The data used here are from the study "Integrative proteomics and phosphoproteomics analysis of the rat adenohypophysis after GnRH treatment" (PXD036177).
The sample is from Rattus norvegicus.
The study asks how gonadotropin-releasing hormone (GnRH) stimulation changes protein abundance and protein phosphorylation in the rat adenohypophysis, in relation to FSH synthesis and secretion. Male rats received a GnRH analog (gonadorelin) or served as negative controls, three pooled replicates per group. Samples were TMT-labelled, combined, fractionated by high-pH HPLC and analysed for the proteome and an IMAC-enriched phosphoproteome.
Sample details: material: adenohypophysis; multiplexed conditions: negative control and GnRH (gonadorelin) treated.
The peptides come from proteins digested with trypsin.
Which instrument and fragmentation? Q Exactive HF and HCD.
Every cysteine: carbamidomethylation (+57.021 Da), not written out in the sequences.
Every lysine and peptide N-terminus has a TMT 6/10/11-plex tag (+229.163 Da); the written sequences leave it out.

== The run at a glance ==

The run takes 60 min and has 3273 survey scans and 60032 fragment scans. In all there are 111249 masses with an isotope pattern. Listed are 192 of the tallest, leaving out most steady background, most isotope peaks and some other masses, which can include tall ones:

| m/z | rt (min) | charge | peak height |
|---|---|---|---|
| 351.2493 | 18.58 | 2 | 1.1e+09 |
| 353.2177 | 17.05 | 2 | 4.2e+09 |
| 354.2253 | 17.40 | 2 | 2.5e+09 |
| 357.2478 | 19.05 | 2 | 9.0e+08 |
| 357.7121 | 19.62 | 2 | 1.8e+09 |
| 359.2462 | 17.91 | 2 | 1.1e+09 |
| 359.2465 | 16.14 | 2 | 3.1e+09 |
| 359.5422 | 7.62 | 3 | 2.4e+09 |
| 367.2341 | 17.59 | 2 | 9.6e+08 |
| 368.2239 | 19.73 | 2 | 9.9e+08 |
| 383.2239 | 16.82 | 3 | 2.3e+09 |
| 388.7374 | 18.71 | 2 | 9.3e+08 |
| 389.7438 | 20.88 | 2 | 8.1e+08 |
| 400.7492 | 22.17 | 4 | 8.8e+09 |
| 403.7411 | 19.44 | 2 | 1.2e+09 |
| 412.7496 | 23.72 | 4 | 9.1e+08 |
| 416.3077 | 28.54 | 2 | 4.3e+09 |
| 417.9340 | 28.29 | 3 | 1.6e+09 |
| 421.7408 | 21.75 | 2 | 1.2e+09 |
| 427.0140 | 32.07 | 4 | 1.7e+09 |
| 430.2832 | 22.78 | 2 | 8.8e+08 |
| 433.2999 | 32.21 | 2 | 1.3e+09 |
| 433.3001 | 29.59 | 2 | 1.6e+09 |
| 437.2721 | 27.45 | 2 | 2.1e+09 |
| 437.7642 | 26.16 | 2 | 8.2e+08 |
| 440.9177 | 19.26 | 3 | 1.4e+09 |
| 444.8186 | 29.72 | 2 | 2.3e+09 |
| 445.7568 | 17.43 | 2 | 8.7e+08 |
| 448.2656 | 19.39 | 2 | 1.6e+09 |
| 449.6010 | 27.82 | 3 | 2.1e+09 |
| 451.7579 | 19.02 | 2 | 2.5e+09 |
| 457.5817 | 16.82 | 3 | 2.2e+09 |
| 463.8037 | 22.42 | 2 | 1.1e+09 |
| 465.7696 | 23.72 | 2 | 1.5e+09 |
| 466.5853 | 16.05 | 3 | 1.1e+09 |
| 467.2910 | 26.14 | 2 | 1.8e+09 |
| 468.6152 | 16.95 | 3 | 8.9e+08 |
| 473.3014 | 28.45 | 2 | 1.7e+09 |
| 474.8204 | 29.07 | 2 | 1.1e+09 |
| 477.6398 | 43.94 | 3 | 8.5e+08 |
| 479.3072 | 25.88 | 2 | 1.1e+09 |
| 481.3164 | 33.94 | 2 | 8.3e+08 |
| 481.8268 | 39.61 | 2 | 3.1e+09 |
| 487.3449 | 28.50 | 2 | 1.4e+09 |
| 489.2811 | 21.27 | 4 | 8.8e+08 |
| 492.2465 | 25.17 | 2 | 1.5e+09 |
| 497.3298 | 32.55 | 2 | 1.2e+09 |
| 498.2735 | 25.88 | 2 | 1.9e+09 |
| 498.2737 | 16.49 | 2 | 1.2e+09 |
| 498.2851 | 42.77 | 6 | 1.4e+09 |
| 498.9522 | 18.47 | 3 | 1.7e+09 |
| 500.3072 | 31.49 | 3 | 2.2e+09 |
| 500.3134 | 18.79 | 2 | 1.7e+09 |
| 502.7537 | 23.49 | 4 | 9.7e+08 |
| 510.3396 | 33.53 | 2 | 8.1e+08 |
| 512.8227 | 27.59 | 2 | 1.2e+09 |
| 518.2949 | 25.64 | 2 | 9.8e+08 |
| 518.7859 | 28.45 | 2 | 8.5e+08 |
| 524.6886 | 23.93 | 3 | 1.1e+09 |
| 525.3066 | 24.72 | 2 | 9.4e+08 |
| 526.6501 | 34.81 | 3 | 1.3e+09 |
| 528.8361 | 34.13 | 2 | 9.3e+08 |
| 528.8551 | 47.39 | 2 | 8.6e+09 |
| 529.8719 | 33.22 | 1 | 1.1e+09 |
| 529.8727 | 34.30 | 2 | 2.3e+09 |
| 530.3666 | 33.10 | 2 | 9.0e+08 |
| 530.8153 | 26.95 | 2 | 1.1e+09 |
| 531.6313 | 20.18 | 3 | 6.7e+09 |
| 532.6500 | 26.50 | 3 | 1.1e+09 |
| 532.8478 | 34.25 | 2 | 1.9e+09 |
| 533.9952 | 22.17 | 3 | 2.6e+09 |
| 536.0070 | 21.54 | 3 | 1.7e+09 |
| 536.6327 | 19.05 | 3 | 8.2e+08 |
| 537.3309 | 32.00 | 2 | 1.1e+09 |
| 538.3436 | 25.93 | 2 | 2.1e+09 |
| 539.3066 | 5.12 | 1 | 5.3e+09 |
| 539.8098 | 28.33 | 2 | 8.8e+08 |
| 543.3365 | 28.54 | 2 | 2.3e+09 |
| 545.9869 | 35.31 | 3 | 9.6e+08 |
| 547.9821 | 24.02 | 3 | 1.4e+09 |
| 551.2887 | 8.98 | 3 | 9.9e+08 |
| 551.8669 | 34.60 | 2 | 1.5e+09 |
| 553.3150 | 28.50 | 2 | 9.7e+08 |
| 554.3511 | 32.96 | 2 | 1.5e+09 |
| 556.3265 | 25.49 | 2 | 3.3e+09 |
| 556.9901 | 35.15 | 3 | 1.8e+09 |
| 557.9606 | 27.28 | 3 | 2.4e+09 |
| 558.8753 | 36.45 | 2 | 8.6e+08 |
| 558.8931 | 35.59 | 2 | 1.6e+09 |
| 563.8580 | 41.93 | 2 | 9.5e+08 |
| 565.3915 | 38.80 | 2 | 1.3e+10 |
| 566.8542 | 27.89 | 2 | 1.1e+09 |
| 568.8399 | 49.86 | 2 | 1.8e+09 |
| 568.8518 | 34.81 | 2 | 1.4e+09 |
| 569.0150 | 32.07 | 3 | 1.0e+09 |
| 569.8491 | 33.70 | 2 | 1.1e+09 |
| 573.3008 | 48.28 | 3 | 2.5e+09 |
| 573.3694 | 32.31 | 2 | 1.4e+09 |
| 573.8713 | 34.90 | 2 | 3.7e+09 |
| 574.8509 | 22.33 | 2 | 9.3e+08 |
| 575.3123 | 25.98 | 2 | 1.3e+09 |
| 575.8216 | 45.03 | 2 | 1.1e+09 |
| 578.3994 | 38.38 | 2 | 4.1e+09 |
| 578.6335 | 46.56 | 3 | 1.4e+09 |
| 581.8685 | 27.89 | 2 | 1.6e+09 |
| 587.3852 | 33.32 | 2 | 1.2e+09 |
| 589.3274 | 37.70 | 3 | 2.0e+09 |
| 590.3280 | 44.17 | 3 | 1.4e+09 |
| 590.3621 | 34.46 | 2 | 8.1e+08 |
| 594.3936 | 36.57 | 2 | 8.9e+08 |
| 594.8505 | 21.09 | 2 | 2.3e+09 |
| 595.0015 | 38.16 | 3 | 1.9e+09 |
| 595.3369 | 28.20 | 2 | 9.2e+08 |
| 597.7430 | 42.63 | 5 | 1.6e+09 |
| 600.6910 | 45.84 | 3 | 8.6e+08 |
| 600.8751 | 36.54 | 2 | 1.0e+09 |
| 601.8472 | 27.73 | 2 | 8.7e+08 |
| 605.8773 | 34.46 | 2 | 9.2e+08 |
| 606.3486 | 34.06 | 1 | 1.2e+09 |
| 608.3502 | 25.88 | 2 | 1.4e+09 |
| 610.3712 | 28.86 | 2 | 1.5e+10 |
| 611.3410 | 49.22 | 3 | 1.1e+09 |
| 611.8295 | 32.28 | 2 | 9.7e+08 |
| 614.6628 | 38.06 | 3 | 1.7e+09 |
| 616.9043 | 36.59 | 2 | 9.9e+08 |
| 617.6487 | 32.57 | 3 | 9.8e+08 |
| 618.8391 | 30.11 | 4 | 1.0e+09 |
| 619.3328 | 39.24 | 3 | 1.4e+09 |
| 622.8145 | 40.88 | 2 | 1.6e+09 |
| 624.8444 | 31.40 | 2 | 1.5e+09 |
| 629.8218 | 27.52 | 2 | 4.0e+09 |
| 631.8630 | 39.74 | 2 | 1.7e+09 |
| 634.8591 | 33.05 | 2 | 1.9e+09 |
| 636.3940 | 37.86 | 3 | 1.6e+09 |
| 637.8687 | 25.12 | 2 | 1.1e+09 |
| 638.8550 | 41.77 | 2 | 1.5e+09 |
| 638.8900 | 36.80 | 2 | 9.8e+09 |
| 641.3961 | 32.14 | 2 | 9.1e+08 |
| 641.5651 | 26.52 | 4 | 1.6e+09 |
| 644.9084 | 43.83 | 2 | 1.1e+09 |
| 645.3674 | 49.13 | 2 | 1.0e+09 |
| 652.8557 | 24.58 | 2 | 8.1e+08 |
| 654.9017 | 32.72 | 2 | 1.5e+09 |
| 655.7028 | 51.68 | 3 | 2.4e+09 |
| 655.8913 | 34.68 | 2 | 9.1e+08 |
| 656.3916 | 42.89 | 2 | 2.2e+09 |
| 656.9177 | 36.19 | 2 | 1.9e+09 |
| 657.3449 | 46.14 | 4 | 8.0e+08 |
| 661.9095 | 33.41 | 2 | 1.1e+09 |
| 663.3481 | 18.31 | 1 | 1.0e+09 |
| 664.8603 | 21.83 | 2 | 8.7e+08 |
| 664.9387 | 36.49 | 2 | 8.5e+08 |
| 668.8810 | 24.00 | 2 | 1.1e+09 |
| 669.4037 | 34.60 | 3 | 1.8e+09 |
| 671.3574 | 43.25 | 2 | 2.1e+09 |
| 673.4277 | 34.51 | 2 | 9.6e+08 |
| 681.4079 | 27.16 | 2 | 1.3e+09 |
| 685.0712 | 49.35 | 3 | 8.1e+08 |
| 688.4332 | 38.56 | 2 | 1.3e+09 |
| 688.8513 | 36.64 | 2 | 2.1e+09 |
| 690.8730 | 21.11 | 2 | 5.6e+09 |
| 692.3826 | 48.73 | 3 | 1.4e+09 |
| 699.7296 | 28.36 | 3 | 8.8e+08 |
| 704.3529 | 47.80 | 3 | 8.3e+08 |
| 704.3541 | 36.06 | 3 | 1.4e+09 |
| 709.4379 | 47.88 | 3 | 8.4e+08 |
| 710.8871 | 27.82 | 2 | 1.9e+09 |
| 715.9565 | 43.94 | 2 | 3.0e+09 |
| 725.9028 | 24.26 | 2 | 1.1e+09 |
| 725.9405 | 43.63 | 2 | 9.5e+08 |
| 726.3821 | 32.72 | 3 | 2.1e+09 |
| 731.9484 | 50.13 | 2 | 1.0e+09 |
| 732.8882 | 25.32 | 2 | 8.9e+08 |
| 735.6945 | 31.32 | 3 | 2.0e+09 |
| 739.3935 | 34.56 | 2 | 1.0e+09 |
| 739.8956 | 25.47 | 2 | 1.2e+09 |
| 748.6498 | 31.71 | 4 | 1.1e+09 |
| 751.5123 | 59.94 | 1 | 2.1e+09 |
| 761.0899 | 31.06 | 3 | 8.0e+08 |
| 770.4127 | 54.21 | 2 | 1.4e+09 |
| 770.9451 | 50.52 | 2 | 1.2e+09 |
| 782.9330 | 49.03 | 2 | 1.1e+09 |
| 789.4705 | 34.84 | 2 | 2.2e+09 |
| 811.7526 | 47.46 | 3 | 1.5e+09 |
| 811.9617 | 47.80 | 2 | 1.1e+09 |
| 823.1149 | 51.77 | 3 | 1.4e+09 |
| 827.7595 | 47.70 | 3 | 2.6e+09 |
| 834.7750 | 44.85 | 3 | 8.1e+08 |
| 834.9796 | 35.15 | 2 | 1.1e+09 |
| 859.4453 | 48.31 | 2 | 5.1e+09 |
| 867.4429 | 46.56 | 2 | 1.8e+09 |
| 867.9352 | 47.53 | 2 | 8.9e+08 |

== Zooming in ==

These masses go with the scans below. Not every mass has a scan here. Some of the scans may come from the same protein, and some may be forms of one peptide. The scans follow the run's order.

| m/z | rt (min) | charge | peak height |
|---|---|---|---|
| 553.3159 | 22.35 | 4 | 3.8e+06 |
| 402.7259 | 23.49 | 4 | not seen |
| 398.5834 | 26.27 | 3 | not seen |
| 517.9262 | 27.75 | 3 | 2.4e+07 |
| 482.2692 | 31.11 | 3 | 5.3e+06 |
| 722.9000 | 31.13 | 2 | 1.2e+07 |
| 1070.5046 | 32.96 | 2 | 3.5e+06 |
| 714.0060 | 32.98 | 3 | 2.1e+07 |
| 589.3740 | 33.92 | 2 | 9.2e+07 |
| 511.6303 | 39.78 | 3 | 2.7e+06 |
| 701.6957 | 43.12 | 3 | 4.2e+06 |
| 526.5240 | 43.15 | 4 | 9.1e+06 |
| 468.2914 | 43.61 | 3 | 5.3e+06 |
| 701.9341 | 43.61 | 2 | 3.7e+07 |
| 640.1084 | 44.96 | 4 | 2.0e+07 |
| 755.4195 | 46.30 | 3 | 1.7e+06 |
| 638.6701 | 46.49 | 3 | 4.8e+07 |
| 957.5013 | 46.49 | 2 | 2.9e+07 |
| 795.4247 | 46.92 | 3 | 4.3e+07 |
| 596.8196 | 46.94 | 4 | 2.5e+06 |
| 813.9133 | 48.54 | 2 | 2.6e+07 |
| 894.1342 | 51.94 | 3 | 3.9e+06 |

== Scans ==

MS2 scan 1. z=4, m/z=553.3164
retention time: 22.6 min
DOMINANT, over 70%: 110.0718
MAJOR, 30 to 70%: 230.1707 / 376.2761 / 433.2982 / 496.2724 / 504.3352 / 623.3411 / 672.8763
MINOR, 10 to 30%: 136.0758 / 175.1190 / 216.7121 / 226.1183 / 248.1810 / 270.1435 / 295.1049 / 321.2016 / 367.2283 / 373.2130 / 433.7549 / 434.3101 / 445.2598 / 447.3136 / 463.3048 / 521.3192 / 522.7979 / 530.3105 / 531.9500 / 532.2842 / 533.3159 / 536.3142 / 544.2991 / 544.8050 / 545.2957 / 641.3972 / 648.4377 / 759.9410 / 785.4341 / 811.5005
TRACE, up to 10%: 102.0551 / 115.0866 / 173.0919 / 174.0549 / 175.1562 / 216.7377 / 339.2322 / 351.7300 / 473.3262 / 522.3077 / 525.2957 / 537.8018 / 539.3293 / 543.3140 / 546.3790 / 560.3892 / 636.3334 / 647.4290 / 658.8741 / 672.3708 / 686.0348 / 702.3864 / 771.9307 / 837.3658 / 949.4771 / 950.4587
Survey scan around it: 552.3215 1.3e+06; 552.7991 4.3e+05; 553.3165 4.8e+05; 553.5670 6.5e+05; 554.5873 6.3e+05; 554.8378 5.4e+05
Matches:
#1 KDLEDGEVPQHAGK: 0.99
From: Brd3 protein (Brd3, A0A0G2K5C4)
Fragment ions: 102.06 (E immonium); 110.07 (H immonium); 230.17 (intact tag); 321.20 (y4^2+); 351.73 (b2^2+); 376.28 (y1); 433.30 (y2); 433.75 (y6^2+); 504.34 (y3); 530.31 (b5^2+); 623.34 (b7^2+); 641.40 (y4); 672.88 (b8^2+); 785.43 (b10^2+)

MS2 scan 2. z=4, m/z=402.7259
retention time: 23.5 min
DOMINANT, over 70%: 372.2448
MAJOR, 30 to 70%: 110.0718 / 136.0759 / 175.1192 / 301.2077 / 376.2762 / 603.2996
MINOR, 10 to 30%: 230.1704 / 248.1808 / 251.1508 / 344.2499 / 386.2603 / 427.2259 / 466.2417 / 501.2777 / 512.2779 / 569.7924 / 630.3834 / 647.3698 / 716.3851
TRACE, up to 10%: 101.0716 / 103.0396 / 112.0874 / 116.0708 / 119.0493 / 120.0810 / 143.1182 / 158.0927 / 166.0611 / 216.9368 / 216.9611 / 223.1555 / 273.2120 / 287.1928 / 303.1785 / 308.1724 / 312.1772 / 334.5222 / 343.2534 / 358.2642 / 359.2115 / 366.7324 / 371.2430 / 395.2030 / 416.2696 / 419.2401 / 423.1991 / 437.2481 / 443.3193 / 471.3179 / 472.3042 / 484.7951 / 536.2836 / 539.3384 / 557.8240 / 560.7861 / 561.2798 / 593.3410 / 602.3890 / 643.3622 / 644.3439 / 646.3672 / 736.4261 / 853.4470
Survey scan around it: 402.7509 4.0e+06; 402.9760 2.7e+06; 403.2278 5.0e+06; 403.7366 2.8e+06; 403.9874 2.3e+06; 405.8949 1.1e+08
Matches: not identified

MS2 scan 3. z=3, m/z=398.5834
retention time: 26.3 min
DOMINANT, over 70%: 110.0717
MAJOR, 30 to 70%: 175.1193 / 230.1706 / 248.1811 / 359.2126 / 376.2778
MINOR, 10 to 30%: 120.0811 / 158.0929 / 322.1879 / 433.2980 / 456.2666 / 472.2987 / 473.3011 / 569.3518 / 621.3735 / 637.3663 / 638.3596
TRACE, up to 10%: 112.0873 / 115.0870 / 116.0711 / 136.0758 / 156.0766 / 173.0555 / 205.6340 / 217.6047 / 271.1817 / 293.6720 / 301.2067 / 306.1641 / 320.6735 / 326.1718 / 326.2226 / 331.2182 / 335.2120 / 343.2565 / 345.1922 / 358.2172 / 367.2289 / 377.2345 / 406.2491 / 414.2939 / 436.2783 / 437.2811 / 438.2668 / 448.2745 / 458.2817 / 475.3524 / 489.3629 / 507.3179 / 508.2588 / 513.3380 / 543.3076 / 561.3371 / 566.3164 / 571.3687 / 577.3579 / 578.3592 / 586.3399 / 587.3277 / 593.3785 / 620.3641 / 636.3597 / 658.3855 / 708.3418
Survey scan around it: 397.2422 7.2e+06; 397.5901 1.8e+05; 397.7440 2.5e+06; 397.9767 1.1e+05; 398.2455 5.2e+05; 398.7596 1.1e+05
Matches:
#1 ALM[Oxidation]TVGK: 0.90
From: Asparagine--tRNA ligase, cytoplasmic (Nars1, F1LPV0)
Fragment ions: 230.17 (intact tag); 301.21 (b1); 376.28 (y1); 414.29 (b2); 433.30 (y2); 438.27 (y6-H2O^2+); 543.31 (b3-H2O); 561.34 (b3)

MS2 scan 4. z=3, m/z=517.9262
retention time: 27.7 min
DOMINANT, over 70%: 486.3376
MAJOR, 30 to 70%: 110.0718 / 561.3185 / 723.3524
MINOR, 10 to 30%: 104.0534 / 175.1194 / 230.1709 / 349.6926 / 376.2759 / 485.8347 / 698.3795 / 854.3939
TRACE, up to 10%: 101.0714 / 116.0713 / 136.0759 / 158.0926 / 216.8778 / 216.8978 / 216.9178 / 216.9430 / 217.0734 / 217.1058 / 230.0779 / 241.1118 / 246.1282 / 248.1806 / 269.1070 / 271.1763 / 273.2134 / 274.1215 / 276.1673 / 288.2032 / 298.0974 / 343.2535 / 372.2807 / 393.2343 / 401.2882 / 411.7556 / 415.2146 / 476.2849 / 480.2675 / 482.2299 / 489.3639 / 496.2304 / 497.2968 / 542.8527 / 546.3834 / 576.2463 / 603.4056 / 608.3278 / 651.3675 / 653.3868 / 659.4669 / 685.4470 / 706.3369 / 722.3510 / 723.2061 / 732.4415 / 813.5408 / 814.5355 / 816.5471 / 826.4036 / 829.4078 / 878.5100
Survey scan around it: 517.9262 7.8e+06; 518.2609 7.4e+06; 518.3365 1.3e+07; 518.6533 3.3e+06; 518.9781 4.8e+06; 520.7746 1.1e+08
Matches:
#1 YSQDMHCLIR: 0.99
From: AP2-associated protein kinase 1 (Aak1, A0A8I6A6D5)
Fragment ions: 101.07 (Q immonium); 104.05 (M immonium); 110.07 (H immonium); 136.08 (Y immonium); 158.09 (y1-NH3); 175.12 (y1); 230.17 (intact tag); 241.11 (int(MH-CO)); 246.13 (int(CL-CO)); 269.11 (int(MH)); 271.18 (y2-NH3); 274.12 (int(CL)); 288.20 (y2); 298.10 (int(HC)); 349.69 (y5^2+); 393.23 (b1); 401.29 (y3); 415.21 (y6^2+); 480.27 (b2); 496.23 (b6^2+); 561.32 (y4); 576.25 (b7^2+); 608.33 (b3); 698.38 (y5); 723.35 (b4); 826.40 (a5); 854.39 (b5)

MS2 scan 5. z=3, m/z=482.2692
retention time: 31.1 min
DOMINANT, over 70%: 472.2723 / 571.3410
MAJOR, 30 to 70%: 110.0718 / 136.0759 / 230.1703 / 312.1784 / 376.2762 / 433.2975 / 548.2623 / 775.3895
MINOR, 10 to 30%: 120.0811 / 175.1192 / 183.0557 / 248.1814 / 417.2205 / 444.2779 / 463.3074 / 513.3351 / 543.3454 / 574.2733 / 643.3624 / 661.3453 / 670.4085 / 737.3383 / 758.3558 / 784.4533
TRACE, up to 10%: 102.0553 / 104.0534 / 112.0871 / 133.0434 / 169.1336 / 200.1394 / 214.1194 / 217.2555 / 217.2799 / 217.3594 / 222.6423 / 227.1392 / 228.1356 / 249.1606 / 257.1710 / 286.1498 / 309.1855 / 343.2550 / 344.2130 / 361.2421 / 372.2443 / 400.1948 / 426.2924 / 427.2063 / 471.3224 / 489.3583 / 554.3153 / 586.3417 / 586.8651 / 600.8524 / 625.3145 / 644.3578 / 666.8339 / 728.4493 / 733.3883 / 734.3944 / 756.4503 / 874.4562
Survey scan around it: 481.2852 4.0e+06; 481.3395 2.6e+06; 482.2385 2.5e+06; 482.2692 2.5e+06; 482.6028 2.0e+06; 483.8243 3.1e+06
Matches:
#1 GGQVVNLMNQR: 0.99
From: AP2-associated protein kinase 1 (Aak1, A0A8I6A6D5)
Fragment ions: 104.05 (M immonium); 112.09 (R-NH3 immonium); 175.12 (y1); 200.14 (int(QV-CO)); 214.12 (int(VN)); 228.14 (int(QV)); 230.17 (intact tag); 286.15 (y2-NH3); 344.21 (b2); 400.19 (y3-NH3); 417.22 (y3); 444.28 (a3); 472.27 (b3); 543.35 (a4); 548.26 (y4); 554.32 (b4-NH3); 571.34 (b4); 661.35 (y5); 670.41 (b5); 758.36 (y6-NH3); 775.39 (y6); 784.45 (b6); 874.46 (y7)

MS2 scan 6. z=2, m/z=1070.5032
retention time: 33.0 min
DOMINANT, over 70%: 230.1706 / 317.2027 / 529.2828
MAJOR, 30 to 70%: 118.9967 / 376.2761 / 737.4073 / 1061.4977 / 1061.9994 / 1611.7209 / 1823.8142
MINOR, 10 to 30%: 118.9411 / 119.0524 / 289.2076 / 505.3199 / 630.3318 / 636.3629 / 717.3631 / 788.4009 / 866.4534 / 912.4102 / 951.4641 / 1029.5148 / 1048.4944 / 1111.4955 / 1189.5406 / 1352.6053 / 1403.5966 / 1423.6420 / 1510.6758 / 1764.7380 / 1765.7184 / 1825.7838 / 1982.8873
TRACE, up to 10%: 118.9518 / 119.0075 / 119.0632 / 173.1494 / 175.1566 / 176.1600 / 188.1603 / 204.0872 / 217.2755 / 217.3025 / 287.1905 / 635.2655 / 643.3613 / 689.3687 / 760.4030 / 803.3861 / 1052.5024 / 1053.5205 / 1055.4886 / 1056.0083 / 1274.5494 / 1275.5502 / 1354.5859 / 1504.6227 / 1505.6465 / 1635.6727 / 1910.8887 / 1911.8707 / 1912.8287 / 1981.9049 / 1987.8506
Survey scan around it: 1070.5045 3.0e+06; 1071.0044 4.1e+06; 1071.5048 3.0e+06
Matches:
#1 SPDTSAYCYETMEK: 0.99
From: Microtubule-associated protein 1B (Map1b, P15205)
Fragment ions: 230.17 (intact tag); 289.21 (a1); 317.20 (b1); 376.28 (y1); 505.32 (y2); 529.28 (b3); 630.33 (b4); 635.27 (int(PDTSAY)); 636.36 (y3); 689.37 (a5); 717.36 (b5); 737.41 (y4); 760.40 (a6); 788.40 (b6); 866.45 (y5); 912.41 (y13^2+); 951.46 (b7); 1029.51 (y6); 1061.50 (p-H2O^2+); 1062.00 (p-NH3^2+); 1111.50 (b8); 1189.54 (y7); 1274.55 (b9); 1275.55 (b9 isotope); 1352.61 (y8); 1403.60 (b10); 1423.64 (y9); 1510.68 (y10); 1611.72 (y11); 1635.67 (b12); 1764.74 (b13); 1823.81 (y13)

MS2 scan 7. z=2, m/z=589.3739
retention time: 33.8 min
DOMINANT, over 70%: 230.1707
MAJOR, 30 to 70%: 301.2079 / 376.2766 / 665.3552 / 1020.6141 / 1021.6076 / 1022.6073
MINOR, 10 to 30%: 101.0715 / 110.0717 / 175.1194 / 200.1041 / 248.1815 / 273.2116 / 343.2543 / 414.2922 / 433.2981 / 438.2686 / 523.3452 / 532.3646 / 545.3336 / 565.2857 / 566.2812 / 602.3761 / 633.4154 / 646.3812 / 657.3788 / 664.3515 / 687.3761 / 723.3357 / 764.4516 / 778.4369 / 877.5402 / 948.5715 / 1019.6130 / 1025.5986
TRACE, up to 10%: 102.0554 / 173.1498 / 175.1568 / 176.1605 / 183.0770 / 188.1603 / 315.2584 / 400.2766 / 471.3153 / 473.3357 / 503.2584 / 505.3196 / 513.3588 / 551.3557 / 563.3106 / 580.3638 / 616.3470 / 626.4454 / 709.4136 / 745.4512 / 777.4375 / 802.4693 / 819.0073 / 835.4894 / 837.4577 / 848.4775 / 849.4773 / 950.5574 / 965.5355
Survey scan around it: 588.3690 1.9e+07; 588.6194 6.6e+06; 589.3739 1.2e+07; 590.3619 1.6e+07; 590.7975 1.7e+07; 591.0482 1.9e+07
Relative to scan 3, the neutral mass is about 16.00 Da lighter. Recurring here: scan 3's b1, b2, y1 and y2. Moved by the same mass: scan 3's b3 to 545.33.
Matches:
#1 ALMTVGK: 0.99
From: Asparagine--tRNA ligase, cytoplasmic (Nars1, F1LPV0)
Fragment ions: 230.17 (intact tag); 273.21 (a1); 301.21 (b1); 376.28 (y1); 414.29 (b2); 433.30 (y2); 532.36 (y3); 545.33 (b3); 580.36 (p-H2O^2+); 633.42 (y4); 646.38 (b4); 745.45 (b5); 764.45 (y5); 802.47 (b6); 877.54 (y6)

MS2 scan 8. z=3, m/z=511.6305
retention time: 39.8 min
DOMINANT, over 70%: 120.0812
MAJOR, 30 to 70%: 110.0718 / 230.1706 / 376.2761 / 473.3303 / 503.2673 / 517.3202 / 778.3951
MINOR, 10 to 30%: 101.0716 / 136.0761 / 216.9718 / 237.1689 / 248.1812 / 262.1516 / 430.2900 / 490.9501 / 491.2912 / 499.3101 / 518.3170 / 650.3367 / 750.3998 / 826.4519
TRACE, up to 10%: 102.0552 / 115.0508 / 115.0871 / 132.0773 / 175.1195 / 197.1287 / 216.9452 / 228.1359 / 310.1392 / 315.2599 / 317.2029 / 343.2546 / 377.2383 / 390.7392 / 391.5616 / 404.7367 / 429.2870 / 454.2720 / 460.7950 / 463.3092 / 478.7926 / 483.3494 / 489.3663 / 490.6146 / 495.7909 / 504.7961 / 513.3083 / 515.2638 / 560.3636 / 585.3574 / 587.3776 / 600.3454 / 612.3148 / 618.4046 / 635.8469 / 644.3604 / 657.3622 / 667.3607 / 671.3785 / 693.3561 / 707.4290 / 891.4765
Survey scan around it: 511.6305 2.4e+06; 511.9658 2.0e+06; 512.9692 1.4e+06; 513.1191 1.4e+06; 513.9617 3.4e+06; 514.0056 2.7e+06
Matches:
#1 SISPPDFSPK: 0.99
From: Microtubule-associated protein 1B (Map1b, P15205)
Fragment ions: 120.08 (F immonium); 230.17 (intact tag); 237.17 (y2^2+); 310.14 (int(PPD)); 317.20 (b1); 376.28 (y1); 430.29 (b2); 473.33 (y2); 499.31 (b3-H2O); 517.32 (b3); 560.36 (y3); 707.43 (y4); 826.45 (b6)

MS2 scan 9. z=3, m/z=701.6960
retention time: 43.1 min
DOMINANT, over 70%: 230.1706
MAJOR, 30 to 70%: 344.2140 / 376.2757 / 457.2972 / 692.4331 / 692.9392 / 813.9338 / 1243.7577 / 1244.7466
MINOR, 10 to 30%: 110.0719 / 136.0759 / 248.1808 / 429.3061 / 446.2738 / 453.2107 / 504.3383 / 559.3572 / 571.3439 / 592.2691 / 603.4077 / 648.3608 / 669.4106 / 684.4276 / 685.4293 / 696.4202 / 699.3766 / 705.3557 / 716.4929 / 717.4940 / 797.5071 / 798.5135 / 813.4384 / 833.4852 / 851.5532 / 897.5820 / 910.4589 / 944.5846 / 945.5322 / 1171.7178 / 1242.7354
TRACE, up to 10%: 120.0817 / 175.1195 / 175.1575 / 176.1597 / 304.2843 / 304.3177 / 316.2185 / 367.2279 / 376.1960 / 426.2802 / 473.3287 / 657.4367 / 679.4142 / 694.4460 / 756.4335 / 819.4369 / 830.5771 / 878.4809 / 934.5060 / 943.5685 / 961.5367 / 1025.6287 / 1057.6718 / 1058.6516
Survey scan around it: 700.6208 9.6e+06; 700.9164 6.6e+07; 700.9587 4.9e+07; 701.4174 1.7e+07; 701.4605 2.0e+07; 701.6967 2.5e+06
Matches:
#1 SSMLFDTMQHHLALSR: 0.90
From: Microtubule-associated protein 1B (Map1b, P15205)
Fragment ions: 110.07 (H immonium); 120.08 (F immonium); 175.12 (y1); 230.17 (intact tag); 446.27 (y4); 559.36 (y5); 648.36 (b4); 696.42 (y6); 833.49 (y7); 910.46 (b6); 961.54 (y8)
Probably mixed in: NINLIVQK (2+), giving 376.28 (y1); 457.30 (b2); 504.34 (y2); 571.34 (b3); 603.41 (y3); 684.43 (b4); 716.49 (y4); 797.51 (b5)

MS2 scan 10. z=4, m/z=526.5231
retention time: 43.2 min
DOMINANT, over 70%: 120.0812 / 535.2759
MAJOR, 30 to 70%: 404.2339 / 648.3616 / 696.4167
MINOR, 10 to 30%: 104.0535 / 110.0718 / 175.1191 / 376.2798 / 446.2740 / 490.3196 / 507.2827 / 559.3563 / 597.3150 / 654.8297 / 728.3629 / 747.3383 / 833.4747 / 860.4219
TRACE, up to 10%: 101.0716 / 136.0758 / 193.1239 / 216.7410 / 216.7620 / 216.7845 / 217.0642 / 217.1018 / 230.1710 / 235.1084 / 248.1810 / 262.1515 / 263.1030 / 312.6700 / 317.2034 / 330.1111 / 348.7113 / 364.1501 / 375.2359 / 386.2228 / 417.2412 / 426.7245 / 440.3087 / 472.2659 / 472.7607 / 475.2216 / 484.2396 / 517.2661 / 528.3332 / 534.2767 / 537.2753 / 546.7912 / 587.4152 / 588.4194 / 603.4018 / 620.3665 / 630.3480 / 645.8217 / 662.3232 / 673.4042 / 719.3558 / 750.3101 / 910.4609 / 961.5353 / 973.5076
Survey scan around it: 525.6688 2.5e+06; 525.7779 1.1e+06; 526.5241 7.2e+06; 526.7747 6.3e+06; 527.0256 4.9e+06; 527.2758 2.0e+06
The same neutral mass as scan 9, at another charge and at about the same time. Shared peaks include that scan's b4, b6, y1, y4, y5, y6, y7 and y8.
Matches:
#1 SSMLFDTMQHHLALSR: 0.99
From: Microtubule-associated protein 1B (Map1b, P15205)
Fragment ions: 101.07 (Q immonium); 104.05 (M immonium); 110.07 (H immonium); 120.08 (F immonium); 175.12 (y1); 230.17 (intact tag); 235.11 (int(FD-CO)); 262.15 (y2); 263.10 (int(FD)); 317.20 (b1); 348.71 (y6^2+); 364.15 (int(FDT)); 375.24 (y3); 386.22 (b2-H2O); 404.23 (b2); 417.24 (y7^2+); 446.27 (y4); 472.27 (y8-H2O^2+); 472.76 (y8-NH3^2+); 507.28 (a3); 517.27 (b3-H2O); 535.28 (b3); 546.79 (y9^2+); 559.36 (y5); 597.32 (y10^2+); 620.37 (a4); 630.35 (b4-H2O); 645.82 (y11-H2O^2+); 648.36 (b4); 654.83 (y11^2+); 696.42 (y6); 719.36 (y12-H2O^2+); 728.36 (y12^2+); 833.47 (y7); 910.46 (b6); 961.54 (y8)

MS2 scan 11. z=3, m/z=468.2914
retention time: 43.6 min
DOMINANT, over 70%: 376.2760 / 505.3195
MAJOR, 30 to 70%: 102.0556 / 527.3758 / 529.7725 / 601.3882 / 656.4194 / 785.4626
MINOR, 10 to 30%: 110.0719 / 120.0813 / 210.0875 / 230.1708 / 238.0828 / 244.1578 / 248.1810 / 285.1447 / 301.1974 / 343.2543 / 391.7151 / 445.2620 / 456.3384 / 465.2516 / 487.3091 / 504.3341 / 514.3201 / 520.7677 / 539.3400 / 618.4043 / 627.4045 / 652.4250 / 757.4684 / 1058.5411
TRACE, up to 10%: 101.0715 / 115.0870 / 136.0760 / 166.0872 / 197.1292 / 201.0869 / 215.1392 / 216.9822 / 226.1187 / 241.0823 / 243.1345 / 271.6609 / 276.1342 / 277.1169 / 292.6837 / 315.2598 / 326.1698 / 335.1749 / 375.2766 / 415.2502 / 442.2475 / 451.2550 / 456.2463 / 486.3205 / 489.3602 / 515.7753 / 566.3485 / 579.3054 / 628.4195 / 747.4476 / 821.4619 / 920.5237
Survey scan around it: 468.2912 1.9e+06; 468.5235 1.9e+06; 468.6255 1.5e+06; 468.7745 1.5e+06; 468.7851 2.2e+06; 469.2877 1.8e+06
Matches:
#1 LLAEEIEK: 0.99
From: KH domain-containing, RNA-binding, signal transduction-associated protein 2 (Khdrbs2, Q920F3)
Fragment ions: 102.06 (E immonium); 201.09 (int(AE)); 215.14 (int(EI-CO)); 230.17 (intact tag); 243.13 (int(EI)); 244.16 (y2-H2O^2+); 315.26 (a1); 343.25 (b1); 376.28 (y1); 456.34 (b2); 487.31 (y2-H2O); 505.32 (y2); 527.38 (b3); 618.40 (y3); 656.42 (b4); 747.45 (y4); 757.47 (a5); 785.46 (b5)

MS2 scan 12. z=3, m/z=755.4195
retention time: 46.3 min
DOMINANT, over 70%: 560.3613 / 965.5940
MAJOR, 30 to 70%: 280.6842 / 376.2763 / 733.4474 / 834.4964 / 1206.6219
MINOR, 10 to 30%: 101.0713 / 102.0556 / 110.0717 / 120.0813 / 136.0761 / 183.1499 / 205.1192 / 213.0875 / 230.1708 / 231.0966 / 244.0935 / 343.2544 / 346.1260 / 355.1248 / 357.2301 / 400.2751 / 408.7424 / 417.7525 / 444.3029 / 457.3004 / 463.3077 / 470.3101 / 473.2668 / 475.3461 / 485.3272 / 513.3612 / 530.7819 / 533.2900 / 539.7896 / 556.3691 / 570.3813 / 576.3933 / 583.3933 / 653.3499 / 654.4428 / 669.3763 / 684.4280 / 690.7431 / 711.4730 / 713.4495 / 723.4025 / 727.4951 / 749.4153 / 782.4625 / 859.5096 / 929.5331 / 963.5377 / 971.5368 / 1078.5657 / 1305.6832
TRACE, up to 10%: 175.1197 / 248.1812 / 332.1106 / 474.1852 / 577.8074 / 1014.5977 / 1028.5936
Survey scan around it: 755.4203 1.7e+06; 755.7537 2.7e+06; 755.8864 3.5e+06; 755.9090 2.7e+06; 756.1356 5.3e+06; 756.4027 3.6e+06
Matches:
#1 LNPDLFVTGSYDHTVK: 0.99
From: U3 small nucleolar RNA-associated protein 15 homolog (Utp15, A2RRU3)
Fragment ions: 110.07 (H immonium); 120.08 (F immonium); 136.08 (Y immonium); 230.17 (intact tag); 343.25 (b1); 357.23 (y4^2+); 376.28 (y1); 457.30 (b2); 475.35 (y2); 530.78 (y7-H2O^2+); 539.79 (y7^2+); 576.39 (y3); 669.38 (b4); 713.45 (y4); 749.42 (p-H2O^3+); 782.46 (b5); 929.53 (b6); 1028.59 (b7); 1078.57 (y7)

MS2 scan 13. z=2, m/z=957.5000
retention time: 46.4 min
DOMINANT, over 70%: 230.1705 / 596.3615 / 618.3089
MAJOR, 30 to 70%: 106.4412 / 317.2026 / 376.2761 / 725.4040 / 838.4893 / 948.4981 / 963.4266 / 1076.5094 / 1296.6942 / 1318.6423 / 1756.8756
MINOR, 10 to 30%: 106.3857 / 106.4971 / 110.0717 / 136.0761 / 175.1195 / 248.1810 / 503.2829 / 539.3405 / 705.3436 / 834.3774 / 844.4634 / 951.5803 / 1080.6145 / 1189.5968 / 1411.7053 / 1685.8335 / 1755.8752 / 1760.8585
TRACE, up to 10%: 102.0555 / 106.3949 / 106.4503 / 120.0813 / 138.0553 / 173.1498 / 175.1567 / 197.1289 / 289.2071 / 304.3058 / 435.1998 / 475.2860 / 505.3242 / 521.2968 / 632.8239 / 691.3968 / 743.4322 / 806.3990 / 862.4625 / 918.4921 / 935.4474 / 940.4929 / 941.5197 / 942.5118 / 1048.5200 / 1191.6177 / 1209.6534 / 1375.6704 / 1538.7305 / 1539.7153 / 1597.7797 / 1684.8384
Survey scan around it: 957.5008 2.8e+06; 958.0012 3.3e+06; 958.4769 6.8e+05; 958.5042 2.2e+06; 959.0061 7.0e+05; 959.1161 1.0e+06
Matches:
#1 SWDSEEILEGYK: 0.99
From: Asparagine--tRNA ligase, cytoplasmic (Nars1, F1LPV0)
Fragment ions: 102.06 (E immonium); 136.08 (Y immonium); 230.17 (intact tag); 289.21 (a1); 317.20 (b1); 376.28 (y1); 475.29 (a2); 503.28 (b2); 539.34 (y2); 596.36 (y3); 618.31 (b3); 705.34 (b4); 725.40 (y4); 834.38 (b5); 838.49 (y5); 948.50 (p-H2O^2+); 951.58 (y6); 963.43 (b6); 1048.52 (a7); 1076.51 (b7); 1080.61 (y7); 1189.60 (b8); 1209.65 (y8); 1296.69 (y9); 1318.64 (b9); 1375.67 (b10); 1411.71 (y10); 1538.73 (b11)

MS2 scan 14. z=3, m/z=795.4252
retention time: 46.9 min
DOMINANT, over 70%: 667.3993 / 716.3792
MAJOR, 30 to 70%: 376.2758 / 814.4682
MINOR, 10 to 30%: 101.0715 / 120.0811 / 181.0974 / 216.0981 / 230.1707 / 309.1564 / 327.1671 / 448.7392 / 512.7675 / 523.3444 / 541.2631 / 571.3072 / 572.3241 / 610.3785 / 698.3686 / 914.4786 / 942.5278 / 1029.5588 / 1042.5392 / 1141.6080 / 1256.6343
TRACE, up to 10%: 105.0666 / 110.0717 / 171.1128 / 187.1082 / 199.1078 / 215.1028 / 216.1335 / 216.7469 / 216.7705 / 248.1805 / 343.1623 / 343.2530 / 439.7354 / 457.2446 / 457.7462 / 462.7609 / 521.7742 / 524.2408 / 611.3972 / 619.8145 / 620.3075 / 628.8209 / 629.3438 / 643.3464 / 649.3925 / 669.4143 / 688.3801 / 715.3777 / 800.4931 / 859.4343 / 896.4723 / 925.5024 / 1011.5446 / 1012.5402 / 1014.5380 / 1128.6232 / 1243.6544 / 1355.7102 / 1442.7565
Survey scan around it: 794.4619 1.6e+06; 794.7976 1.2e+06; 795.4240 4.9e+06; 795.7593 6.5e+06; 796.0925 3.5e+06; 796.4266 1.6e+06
Matches:
#1 LGGDGSPTQVDVSQFGSFK: 0.99
From: Microtubule-associated protein 1B (Map1b, P15205)
Fragment ions: 101.07 (Q immonium); 120.08 (F immonium); 171.11 (int(PT-CO)); 181.10 (int(PT-H2O)); 187.11 (int(VS)); 199.11 (int(PT)); 215.10 (int(VD)); 216.10 (int(SQ)); 230.17 (intact tag); 309.16 (int(PTQ-H2O)); 327.17 (int(PTQ)); 343.16 (int(QVD)); 343.25 (b1); 376.28 (y1); 462.76 (y6-H2O^2+); 523.34 (y2); 541.26 (int(PTQVD)); 572.32 (b4); 610.38 (y3); 629.34 (b5); 649.39 (y4-H2O); 667.40 (y4); 688.38 (a6); 698.37 (b6-H2O); 716.38 (b6); 814.47 (y5); 896.47 (b8-H2O); 914.48 (b8); 925.50 (y6-NH3); 942.53 (y6); 1011.54 (y7-H2O); 1012.54 (y7-NH3); 1014.54 (a9); 1029.56 (y7); 1042.54 (b9); 1128.62 (y8); 1141.61 (b10); 1243.65 (y9); 1256.63 (b11); 1355.71 (b12)

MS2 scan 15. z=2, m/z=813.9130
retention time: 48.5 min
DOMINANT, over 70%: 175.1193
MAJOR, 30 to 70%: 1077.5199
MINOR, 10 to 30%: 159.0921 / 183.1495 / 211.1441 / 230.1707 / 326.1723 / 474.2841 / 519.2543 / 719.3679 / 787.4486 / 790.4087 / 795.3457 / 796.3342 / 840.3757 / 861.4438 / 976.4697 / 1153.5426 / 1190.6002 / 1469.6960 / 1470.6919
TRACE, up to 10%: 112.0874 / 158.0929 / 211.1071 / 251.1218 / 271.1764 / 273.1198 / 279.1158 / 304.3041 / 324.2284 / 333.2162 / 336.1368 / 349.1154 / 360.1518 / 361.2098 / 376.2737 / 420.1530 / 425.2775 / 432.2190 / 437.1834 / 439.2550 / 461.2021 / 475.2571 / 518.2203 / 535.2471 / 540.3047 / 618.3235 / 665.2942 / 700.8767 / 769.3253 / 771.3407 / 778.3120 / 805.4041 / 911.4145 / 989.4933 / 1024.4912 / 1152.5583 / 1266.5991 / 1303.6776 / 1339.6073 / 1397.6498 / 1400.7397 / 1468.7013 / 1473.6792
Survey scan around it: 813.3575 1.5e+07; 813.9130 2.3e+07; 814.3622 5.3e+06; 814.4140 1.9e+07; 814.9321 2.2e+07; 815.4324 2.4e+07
Matches:
#1 MNYSDAIEWLR: 0.99
From: Asparagine--tRNA ligase, cytoplasmic (Nars1, F1LPV0)
Fragment ions: 112.09 (R-NH3 immonium); 158.09 (y1-NH3); 159.09 (W immonium); 175.12 (y1); 230.17 (intact tag); 271.18 (y2-NH3); 333.22 (a1); 361.21 (b1); 474.28 (y3); 475.26 (b2); 787.45 (y6); 805.40 (p-NH3^2+); 840.38 (b5); 911.41 (b6); 989.49 (y8); 1024.49 (b7); 1152.56 (y9); 1153.54 (b8); 1266.60 (y10); 1339.61 (b9)

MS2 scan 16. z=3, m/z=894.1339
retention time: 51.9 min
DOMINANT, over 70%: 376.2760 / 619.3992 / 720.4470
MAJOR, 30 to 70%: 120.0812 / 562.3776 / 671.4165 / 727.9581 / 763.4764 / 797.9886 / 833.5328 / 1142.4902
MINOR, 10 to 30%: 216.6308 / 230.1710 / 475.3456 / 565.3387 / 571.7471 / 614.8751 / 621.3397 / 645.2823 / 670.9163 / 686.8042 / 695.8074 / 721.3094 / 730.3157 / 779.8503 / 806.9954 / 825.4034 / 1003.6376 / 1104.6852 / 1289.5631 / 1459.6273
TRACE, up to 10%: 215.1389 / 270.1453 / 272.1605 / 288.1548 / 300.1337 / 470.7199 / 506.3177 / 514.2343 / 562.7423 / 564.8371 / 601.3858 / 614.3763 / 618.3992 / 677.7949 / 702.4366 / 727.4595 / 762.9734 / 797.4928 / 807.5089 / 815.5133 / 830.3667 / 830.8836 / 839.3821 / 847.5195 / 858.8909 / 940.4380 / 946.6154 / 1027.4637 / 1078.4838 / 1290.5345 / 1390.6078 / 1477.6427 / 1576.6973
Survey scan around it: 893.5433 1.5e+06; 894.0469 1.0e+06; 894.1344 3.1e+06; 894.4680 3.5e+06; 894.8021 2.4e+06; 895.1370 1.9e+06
Matches:
#1 YLDGM[Oxidation]DSDFTSVTGLLTGSVK: 0.99
From: BET1-like protein (Bet1l, O35152)
Fragment ions: 120.08 (F immonium); 215.14 (int(LT)); 230.17 (intact tag); 270.15 (int(TSV-H2O)); 272.16 (int(TGL)); 288.15 (int(TSV)); 376.28 (y1); 475.35 (y2); 506.32 (b2); 562.38 (y3); 601.39 (y4-H2O); 619.40 (y4); 621.34 (b3); 702.44 (y5-H2O); 720.45 (y5); 815.51 (y6-H2O); 825.40 (b5); 833.53 (y6); 940.44 (b6); 946.62 (y7); 1003.64 (y8); 1027.46 (b7); 1104.69 (y9); 1142.49 (b8); 1289.56 (b9); 1390.61 (b10); 1459.63 (b11-H2O); 1477.64 (b11); 1576.70 (b12)

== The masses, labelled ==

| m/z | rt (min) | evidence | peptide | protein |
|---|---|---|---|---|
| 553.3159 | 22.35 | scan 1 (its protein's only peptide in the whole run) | KDLEDGEVPQHAGK | Brd3 (rests on one peptide) |
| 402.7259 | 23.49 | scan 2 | unassigned | - |
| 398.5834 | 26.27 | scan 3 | ALM[Oxidation]TVGK | Nars1 |
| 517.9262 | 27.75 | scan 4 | YSQDMHCLIR | Aak1 |
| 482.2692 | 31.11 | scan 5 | GGQVVNLMNQR | Aak1 |
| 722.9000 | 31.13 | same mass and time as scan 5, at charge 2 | GGQVVNLMNQR | Aak1 |
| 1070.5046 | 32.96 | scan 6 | SPDTSAYCYETMEK | Map1b |
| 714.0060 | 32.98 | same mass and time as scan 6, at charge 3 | SPDTSAYCYETMEK | Map1b |
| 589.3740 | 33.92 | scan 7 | ALMTVGK | Nars1 |
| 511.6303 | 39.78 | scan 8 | SISPPDFSPK | Map1b |
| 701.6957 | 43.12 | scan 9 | SSMLFDTMQHHLALSR | Map1b |
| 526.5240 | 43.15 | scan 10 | SSMLFDTMQHHLALSR | Map1b |
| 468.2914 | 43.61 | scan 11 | LLAEEIEK | Khdrbs2 |
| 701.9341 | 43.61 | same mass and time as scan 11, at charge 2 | LLAEEIEK | Khdrbs2 |
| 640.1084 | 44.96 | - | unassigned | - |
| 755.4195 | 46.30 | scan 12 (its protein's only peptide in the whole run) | LNPDLFVTGSYDHTVK | Utp15 (rests on one peptide) |
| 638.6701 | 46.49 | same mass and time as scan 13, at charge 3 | SWDSEEILEGYK | Nars1 |
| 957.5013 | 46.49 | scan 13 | SWDSEEILEGYK | Nars1 |
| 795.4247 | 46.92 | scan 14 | LGGDGSPTQVDVSQFGSFK | Map1b |
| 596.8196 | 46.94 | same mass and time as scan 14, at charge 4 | LGGDGSPTQVDVSQFGSFK | Map1b |
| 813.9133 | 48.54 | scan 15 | MNYSDAIEWLR | Nars1 |
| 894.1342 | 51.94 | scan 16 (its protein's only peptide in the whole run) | YLDGM[Oxidation]DSDFTSVTGLLTGSVK | Bet1l (rests on one peptide) |

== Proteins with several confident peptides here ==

- Scans 3, 7, 13 and 15: 3 peptides of Asparagine--tRNA ligase, cytoplasmic (Nars1, F1LPV0). These scans cover residues 43-49, 402-412 and 490-501 of its 559 residues.
- Scans 4 and 5: 2 peptides of AP2-associated protein kinase 1 (Aak1, A0A8I6A6D5). These scans cover residues 131-141 and 282-291 of its 1305 residues.
- Scans 6, 8, 9, 10 and 14: 4 peptides of Microtubule-associated protein 1B (Map1b, P15205). These scans cover residues 1489-1507, 1611-1620, 1827-1842 and 2027-2040 of its 2461 residues.